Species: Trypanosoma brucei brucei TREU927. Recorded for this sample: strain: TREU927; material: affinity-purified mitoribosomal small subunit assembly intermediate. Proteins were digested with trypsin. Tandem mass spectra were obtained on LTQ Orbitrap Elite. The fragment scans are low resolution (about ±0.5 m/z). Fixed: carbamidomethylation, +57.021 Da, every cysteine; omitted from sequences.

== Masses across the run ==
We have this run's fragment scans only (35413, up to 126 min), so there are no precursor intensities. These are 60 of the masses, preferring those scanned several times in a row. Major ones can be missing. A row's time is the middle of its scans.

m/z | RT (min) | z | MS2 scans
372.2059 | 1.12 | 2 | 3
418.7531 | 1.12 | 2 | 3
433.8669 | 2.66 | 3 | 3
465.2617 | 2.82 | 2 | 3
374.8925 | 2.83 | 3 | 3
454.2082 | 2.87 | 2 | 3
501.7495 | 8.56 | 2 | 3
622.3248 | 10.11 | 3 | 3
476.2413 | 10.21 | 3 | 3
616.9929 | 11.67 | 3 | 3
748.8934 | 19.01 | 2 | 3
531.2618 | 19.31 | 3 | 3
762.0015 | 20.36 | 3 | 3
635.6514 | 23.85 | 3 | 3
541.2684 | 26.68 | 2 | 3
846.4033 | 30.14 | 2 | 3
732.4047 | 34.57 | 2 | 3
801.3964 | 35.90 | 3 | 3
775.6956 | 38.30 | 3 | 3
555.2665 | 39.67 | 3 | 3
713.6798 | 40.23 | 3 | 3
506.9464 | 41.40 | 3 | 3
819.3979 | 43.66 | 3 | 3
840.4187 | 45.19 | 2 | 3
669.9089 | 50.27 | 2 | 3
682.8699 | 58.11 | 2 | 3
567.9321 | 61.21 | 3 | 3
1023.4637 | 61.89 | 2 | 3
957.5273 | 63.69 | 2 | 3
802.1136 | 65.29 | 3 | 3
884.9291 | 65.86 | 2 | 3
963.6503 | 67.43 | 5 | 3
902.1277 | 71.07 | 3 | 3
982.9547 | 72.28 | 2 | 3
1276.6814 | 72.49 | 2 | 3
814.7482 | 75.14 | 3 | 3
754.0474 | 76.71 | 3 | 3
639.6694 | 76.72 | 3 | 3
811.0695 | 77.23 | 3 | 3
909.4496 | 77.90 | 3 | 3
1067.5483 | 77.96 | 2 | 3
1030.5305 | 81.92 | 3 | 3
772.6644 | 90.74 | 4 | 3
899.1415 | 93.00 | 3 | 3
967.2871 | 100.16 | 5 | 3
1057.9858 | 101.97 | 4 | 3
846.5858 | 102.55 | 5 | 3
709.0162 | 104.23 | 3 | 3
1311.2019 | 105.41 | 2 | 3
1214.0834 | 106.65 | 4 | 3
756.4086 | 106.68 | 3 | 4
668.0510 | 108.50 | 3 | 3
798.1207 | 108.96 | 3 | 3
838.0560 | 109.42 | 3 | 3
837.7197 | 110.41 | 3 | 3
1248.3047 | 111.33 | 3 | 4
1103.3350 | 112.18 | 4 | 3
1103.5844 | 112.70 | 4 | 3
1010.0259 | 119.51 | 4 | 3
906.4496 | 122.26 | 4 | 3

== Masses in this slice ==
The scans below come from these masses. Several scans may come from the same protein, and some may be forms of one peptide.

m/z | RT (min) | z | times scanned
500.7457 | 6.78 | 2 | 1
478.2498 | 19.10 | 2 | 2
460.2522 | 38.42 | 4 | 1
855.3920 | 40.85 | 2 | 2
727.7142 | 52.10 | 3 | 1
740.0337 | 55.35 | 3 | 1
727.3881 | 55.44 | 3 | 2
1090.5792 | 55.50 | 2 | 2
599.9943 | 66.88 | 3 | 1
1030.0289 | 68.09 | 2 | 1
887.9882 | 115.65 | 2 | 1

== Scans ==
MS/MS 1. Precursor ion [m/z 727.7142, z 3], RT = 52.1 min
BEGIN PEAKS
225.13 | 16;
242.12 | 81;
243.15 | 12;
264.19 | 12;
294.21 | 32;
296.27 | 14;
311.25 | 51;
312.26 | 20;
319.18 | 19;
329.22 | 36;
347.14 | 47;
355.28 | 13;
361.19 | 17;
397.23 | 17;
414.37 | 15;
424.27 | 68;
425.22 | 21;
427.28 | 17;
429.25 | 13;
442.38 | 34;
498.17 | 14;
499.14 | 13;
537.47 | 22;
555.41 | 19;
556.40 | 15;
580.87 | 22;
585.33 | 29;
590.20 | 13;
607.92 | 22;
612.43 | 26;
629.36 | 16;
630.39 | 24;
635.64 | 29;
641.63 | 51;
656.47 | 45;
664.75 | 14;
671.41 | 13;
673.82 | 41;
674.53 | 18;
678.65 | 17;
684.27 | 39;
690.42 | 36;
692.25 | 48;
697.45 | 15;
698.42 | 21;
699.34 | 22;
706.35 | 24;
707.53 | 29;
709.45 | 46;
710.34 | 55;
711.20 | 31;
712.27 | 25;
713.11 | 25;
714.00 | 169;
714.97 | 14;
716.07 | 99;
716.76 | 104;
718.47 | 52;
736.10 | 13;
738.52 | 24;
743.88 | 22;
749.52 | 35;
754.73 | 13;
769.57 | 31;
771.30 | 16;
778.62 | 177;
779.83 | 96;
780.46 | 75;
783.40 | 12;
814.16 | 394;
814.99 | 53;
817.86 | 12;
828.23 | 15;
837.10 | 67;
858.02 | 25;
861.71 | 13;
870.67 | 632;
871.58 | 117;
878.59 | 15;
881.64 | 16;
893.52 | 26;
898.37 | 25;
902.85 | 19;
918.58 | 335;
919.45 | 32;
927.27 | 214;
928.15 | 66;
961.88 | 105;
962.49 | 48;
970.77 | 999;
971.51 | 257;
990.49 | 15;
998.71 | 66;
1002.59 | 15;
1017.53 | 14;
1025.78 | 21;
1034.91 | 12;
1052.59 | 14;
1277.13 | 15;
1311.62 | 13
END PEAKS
Likeliest peptide: IQSIIAEN[Deamidated]TVENVALSHWR, 90%
Fragment ions:
585.33: y4
698.42: y5
656.47: y11 2+
714.00: y12 2+
778.62: y13 2+
814.16: y14 2+
870.67: y15 2+
927.27: y16 2+
970.77: y17 2+
242.12: b2
329.22: b3
442.38: b4
971.51: b9
311.25: b3-H2O
424.27: b4-H2O
961.88: y17-H2O 2+ or y17-NH3 2+

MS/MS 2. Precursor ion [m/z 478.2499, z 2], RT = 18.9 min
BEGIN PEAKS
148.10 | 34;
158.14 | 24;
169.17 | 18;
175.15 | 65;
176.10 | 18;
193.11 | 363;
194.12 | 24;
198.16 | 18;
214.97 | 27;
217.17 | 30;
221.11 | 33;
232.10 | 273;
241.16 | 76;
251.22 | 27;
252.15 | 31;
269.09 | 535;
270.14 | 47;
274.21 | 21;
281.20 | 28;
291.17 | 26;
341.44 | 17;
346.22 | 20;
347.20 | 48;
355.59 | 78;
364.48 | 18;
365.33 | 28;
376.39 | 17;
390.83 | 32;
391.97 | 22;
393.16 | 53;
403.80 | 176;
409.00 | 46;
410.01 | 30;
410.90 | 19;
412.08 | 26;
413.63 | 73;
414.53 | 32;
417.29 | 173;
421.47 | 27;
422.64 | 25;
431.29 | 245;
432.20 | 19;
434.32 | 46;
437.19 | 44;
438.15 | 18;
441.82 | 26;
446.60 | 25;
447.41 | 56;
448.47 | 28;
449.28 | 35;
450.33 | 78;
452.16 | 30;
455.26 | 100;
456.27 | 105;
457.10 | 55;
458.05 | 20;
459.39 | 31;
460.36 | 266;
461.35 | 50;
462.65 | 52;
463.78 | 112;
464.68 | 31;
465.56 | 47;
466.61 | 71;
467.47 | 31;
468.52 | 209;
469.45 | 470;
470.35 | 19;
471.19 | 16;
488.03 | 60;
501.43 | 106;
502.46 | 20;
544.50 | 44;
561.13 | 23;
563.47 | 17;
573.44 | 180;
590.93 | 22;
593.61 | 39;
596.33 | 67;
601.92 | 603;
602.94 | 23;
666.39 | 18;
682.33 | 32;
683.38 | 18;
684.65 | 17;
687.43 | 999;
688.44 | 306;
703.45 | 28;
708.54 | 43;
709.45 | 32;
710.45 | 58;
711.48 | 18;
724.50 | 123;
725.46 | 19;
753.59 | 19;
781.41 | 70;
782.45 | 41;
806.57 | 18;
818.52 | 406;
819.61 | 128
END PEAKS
Likeliest peptide: HMWNLVR, 85% / something unlisted, 15%
Fragment ions:
175.15: y1
274.21: y2
501.43: y4
687.43: y5
818.52: y6
269.09: b2
455.26: b3
682.33: b5
781.41: b6
158.14: y1-NH3
437.19: b3-H2O
241.16: a2
469.45: prec-H2O 2+
502.46: y4 13C
683.38: b5 13C
688.44: y5 13C
782.45: b6 13C
819.61: y6 13C

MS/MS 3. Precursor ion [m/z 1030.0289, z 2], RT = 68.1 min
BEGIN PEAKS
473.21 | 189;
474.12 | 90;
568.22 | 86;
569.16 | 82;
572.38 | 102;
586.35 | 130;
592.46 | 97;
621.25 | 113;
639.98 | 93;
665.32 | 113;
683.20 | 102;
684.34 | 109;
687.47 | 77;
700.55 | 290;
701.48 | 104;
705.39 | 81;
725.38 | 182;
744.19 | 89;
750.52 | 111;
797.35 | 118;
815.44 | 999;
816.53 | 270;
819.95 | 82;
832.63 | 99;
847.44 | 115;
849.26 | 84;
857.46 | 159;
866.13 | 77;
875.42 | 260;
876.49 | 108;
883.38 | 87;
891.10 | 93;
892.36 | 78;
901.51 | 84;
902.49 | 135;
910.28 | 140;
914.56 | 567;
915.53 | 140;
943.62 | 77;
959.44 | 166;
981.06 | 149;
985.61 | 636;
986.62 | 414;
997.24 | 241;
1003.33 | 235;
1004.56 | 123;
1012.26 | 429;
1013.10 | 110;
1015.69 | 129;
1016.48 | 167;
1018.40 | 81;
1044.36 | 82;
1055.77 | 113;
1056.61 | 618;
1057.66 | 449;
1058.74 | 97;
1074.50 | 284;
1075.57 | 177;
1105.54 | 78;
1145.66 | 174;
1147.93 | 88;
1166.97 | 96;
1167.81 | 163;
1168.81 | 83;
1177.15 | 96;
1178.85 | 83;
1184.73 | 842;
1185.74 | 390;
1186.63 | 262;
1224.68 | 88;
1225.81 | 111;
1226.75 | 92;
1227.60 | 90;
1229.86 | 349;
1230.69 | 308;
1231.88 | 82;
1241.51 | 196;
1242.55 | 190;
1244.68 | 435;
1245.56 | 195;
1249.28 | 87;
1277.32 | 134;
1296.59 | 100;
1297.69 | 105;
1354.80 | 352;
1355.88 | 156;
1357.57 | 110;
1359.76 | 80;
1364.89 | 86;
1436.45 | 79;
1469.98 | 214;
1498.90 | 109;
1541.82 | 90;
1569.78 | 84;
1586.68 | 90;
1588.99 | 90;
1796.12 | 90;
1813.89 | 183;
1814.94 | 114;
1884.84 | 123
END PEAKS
Likeliest peptide: not identified

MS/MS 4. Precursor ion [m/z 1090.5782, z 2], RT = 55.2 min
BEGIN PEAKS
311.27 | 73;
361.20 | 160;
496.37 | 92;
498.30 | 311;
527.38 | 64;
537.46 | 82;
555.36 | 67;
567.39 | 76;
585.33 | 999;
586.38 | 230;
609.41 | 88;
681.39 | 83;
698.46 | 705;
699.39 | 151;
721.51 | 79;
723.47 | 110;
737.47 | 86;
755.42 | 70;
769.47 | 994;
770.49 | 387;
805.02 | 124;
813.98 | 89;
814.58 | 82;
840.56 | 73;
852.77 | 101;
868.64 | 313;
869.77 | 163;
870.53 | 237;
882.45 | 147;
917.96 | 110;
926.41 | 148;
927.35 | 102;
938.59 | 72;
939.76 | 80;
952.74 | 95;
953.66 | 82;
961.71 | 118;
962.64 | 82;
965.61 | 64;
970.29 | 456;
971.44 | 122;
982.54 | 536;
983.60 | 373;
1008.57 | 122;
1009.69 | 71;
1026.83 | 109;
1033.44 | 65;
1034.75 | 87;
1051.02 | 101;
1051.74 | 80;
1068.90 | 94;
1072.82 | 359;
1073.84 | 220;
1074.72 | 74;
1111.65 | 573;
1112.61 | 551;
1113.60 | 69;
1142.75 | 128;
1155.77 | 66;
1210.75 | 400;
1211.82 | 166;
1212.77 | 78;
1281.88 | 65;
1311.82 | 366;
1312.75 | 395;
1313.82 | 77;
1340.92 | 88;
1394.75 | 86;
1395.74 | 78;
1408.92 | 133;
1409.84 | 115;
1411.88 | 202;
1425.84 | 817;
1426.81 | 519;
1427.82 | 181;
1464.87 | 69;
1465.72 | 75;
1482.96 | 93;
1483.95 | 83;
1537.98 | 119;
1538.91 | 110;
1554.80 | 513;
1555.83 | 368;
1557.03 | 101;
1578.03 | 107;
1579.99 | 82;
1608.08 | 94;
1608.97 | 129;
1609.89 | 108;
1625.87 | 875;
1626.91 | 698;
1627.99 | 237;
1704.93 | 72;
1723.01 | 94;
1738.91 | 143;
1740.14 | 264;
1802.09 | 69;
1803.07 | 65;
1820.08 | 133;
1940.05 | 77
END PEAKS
Against scan 1, the neutral mass is about 0.98 Da lighter. Shared peaks include scan 1's y4, y5 and y17 2+.
Likeliest peptide: IQSIIAENTVENVALSHWR, 99%
Fragment ions:
361.20: y2
498.30: y3
585.33: y4
698.46: y5
769.47: y6
868.64: y7
982.54: y8
1111.65: y9
1210.75: y10
1311.82: y11
1425.84: y12
1554.80: y13
1625.87: y14
1738.91: y15
970.29: y17 2+
555.36: b5
755.42: b7
1312.75: b12
1411.88: b13
1482.96: b14
1820.08: b17
567.39: y4-H2O
681.39: y5-NH3
965.61: y8-NH3
311.27: b3-H2O
537.46: b5-H2O
609.41: b6-NH3
737.47: b7-H2O
1051.74: b10-H2O
1394.75: b13-NH3
1464.87: b14-H2O
1465.72: b14-NH3
1802.09: b17-H2O
527.38: a5
586.38: y4 13C
699.39: y5 13C
770.49: y6 13C
869.77: y7 13C
983.60: y8 13C
1211.82: y10 13C
1313.82: b12 13C
1395.74: b13-NH3 13C
1426.81: y12 13C
1483.95: b14 13C
1555.83: y13 13C
1626.91: y14 13C

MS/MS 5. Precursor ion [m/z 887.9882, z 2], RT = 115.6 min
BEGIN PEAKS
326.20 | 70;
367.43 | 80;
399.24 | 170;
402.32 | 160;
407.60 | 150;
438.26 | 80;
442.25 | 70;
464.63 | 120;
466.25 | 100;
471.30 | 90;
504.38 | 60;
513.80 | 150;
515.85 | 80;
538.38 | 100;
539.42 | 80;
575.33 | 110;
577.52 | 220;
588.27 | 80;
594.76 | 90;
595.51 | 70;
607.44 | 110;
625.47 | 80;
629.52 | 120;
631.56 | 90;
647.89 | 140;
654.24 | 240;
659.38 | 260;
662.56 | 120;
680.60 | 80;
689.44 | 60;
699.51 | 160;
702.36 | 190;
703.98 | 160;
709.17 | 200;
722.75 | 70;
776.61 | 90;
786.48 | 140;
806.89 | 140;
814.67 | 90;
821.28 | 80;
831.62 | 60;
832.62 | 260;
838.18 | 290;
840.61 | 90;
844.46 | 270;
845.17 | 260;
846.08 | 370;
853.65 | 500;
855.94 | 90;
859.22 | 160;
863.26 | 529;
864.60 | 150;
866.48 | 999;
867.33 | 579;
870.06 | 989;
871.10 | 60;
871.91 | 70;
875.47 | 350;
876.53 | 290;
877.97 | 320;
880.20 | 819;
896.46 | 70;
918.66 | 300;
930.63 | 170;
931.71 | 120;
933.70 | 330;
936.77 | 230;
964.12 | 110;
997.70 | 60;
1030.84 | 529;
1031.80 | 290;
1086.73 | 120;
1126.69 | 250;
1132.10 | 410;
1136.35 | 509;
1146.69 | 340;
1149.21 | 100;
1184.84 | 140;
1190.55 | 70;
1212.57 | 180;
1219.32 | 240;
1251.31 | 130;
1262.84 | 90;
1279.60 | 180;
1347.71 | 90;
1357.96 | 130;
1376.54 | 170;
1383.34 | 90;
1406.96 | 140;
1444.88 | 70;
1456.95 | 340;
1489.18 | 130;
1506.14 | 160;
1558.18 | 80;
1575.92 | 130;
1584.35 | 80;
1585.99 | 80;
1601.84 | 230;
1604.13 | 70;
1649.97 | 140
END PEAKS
Likeliest peptide: not identified

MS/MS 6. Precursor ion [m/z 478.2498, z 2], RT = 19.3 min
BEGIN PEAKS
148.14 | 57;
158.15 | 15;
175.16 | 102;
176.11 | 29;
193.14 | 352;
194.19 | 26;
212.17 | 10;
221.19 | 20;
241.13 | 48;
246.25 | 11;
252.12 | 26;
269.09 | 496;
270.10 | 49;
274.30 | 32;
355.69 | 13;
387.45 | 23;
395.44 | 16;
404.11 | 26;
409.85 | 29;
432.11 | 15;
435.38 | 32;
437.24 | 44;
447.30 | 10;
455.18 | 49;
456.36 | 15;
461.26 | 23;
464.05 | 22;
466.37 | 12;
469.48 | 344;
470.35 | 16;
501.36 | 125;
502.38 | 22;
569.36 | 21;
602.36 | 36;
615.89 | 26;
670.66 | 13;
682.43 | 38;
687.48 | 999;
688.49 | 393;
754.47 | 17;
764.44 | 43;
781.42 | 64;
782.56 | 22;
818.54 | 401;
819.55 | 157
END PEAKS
Same precursor as scan 2 and at about the same time. Recurring here: that scan's b3, b5, b6, y1, y2, y4, y5 and y6.
Likeliest peptide: HMWNLVR, 99%
Fragment ions:
175.16: y1
274.30: y2
387.45: y3
501.36: y4
687.48: y5
818.54: y6
409.85: y6 2+
269.09: b2
455.18: b3
569.36: b4
682.43: b5
781.42: b6
252.12: b2-NH3
437.24: b3-H2O
764.44: b6-NH3
241.13: a2
469.48: prec-H2O 2+
456.36: b3 13C
502.38: y4 13C
688.49: y5 13C
782.56: b6 13C
819.55: y6 13C

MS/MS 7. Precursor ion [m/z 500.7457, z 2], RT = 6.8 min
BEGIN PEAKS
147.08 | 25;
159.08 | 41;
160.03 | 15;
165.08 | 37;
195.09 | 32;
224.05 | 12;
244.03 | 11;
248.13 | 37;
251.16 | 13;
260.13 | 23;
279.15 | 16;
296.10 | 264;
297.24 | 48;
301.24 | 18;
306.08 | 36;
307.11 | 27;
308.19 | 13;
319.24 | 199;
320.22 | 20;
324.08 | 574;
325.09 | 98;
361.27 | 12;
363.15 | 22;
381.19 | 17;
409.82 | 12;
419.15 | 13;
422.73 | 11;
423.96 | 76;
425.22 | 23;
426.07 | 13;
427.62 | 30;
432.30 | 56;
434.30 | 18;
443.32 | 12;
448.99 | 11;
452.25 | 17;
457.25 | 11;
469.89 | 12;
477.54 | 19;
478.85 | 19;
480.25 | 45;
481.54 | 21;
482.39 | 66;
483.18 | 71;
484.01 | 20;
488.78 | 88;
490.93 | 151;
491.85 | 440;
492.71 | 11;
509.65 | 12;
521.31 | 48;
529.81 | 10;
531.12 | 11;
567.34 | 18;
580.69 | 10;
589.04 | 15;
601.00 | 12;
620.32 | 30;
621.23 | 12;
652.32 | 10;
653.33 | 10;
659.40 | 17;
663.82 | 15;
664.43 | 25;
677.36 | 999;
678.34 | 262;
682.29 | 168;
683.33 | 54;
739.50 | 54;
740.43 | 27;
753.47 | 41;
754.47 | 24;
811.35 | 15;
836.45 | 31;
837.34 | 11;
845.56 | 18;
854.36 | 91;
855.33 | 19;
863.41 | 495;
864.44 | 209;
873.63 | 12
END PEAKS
Likeliest peptide: HWGVSDATK, 99%
Fragment ions:
147.08: y1
248.13: y2
319.24: y3
521.31: y5
620.32: y6
677.36: y7
863.41: y8
432.30: y8 2+
324.08: b2
480.25: b4
682.29: b6
753.47: b7
854.36: b8
306.08: b2-H2O
363.15: b3-H2O
664.43: b6-H2O
836.45: b8-H2O
296.10: a2
491.85: prec-H2O 2+
159.08: Imm-W
621.23: y6 13C
678.34: y7 13C
683.33: b6 13C
754.47: b7 13C
837.34: b8-H2O 13C
855.33: b8 13C
864.44: y8 13C

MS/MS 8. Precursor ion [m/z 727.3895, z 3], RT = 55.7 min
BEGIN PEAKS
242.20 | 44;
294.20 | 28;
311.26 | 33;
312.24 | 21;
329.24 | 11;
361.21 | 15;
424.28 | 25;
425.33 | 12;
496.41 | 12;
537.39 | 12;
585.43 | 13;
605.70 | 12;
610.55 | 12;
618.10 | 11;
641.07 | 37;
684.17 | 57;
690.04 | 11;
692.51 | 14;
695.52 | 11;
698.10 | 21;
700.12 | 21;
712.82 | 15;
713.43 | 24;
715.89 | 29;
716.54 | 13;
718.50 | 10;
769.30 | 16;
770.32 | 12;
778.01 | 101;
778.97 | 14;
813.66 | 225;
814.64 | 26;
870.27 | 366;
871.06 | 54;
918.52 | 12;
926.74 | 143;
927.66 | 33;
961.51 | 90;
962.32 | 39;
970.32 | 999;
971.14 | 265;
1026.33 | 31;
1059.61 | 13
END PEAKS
Against scan 1, the neutral mass is about 0.97 Da lighter. Recurring here: scan 1's b2, y14 2+ and y15 2+.
Likeliest peptide: IQSIIAENTVENVALSHWR, 99%
Fragment ions:
713.43: y12 2+
778.01: y13 2+
813.66: y14 2+
870.27: y15 2+
926.74: y16 2+
242.20: b2
424.28: b4-H2O
970.32: b9 or y17 2+

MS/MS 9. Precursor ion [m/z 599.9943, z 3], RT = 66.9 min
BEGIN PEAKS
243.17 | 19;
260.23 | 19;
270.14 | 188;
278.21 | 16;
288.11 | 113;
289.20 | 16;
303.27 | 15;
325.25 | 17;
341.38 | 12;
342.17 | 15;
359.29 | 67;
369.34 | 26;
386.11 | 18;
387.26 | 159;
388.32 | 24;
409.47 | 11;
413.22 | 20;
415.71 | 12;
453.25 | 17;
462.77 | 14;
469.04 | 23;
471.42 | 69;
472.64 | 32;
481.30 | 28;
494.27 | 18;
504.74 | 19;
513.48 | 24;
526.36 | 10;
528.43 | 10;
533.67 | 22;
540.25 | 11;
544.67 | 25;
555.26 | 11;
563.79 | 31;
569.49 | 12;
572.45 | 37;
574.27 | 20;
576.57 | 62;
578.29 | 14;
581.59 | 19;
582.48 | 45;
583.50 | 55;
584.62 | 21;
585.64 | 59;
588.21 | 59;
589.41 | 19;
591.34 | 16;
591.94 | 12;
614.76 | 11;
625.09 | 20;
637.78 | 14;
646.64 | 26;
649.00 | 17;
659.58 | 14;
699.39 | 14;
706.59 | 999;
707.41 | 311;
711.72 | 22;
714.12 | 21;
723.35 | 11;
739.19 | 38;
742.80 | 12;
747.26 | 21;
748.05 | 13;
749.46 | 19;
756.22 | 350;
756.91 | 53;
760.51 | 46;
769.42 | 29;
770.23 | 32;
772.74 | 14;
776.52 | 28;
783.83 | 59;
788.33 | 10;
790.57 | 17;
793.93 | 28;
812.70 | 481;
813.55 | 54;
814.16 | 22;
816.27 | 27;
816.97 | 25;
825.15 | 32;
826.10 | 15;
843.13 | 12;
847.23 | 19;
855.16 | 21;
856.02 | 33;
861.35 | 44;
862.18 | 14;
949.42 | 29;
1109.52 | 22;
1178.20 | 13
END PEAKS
Likeliest peptide: no confident match

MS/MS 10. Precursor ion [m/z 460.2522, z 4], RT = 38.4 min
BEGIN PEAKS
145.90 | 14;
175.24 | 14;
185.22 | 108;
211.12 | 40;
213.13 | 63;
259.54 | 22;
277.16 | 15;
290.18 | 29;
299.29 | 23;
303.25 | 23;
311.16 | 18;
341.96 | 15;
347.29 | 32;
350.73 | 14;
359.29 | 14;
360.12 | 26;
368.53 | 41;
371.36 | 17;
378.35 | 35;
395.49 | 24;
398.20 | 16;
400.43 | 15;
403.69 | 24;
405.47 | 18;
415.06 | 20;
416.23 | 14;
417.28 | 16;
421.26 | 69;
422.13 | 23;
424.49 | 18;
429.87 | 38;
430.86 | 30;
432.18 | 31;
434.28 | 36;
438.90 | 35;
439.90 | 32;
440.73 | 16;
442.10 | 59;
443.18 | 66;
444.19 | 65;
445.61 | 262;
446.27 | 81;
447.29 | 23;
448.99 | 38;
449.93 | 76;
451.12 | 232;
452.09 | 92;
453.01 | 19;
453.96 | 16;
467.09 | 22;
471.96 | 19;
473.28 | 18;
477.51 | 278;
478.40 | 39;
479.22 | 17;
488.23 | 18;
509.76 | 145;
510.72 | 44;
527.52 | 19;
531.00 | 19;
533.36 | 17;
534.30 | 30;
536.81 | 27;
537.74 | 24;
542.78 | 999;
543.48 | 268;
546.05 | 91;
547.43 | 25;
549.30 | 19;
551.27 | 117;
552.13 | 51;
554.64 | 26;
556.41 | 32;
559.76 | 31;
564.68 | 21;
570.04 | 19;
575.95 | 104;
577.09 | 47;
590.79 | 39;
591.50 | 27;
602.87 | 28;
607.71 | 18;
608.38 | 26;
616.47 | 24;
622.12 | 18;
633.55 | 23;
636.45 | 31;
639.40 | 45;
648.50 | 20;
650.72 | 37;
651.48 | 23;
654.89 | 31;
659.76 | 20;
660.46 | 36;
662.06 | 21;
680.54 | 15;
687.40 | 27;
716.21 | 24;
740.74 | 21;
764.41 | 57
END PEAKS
Likeliest peptide: unknown

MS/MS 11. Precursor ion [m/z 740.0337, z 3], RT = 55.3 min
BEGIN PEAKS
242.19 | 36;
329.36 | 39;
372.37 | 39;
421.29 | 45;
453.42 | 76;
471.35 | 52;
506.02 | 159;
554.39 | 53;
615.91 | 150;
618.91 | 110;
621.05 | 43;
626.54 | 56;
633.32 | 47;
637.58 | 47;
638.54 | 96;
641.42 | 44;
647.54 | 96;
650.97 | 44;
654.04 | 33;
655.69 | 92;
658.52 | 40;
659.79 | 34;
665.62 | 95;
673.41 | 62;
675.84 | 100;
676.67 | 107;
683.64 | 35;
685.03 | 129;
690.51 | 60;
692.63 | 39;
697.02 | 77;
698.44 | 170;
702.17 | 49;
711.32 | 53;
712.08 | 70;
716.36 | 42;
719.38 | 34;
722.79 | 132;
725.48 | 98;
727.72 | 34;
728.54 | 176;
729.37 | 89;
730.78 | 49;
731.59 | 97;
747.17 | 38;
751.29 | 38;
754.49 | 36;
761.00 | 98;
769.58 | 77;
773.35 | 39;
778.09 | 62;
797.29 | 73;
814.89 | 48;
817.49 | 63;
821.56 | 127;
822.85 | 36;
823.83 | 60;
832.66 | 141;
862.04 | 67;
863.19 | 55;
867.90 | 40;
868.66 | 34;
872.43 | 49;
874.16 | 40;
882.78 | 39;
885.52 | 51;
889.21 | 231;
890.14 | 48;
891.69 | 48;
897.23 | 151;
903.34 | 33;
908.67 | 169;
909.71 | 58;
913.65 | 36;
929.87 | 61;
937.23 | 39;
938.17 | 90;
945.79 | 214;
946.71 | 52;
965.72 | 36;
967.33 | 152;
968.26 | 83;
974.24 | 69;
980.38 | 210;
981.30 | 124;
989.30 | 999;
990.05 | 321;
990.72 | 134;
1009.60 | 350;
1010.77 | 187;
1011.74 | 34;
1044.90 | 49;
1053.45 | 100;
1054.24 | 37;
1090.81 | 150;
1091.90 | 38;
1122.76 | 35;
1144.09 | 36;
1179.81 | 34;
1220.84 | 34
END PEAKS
Against scan 8, the neutral mass is about 37.93 Da heavier. Recurring here: scan 8's b2. Moved by the same mass, divided by the ion's charge: scan 8's y14 2+ to 832.66, y15 2+ to 889.21, y16 2+ to 945.79.
Likeliest peptide: IQSIIAENTVENVALSHWR with a calcium ion in place of two protons (+37.947 Da); the site is not settled, 90%
Fragment ions:
698.44: y5
832.66: y14 2+
889.21: y15 2+
945.79: y16 2+
989.30: y17 2+
1053.45: y18 2+
242.19: b2
626.54: b6
618.91: b11 2+
675.84: b12 2+
725.48: b13 2+
761.00: b14 2+
647.54: y11-H2O 2+

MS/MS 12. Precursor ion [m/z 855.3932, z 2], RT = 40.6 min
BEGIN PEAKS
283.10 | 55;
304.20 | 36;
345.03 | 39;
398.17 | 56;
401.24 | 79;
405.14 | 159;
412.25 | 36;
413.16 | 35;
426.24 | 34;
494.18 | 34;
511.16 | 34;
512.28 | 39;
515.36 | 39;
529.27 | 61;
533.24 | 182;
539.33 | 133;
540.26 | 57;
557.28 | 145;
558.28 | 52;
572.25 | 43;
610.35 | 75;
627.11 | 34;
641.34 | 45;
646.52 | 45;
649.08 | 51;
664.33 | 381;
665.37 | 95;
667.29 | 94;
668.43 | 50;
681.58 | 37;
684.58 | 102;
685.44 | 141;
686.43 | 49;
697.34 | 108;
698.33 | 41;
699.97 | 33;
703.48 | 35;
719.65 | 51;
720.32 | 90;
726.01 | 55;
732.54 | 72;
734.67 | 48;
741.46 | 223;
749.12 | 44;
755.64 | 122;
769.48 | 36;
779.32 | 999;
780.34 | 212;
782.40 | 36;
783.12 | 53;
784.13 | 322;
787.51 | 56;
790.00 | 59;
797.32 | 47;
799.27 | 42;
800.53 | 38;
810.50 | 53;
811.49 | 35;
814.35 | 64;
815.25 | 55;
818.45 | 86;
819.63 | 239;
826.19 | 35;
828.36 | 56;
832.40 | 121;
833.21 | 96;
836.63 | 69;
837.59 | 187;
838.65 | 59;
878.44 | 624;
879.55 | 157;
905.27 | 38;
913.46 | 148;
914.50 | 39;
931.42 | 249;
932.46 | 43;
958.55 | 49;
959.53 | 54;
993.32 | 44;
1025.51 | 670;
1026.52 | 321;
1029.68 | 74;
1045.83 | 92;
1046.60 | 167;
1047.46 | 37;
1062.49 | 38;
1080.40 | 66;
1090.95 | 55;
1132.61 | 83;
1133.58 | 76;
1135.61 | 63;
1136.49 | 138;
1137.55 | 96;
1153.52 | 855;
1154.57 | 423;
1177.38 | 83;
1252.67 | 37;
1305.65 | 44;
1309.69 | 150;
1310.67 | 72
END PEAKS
Likeliest peptide: unknown

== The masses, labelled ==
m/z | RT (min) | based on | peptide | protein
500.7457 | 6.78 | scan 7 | HWGVSDATK | Uncharacterized protein (Q383S1)
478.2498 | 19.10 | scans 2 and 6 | HMWNLVR | Uncharacterized protein (Q383S1)
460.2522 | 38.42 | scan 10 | no label | -
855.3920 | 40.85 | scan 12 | no label | -
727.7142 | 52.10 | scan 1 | IQSIIAEN[Deamidated]TVENVALSHWR | Uncharacterized protein (Q383S1)
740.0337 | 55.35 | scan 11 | IQSIIAENTVENVALSHWR plus a calcium ion in place of two protons (+37.947 Da), site not determined | Uncharacterized protein (Q383S1)
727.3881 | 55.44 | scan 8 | IQSIIAENTVENVALSHWR | Uncharacterized protein (Q383S1)
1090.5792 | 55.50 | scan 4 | IQSIIAENTVENVALSHWR | Uncharacterized protein (Q383S1)
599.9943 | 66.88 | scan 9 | no label | -
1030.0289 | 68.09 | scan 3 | no label | -
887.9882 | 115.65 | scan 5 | no label | -

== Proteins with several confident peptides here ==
- Scans 1, 2, 4, 6, 7, 8 and 11: 3 peptides of Uncharacterized protein (Tb11.01.1840, Q383S1). These scans cover residues 135-153, 156-162 and 170-178 of its 189 residues.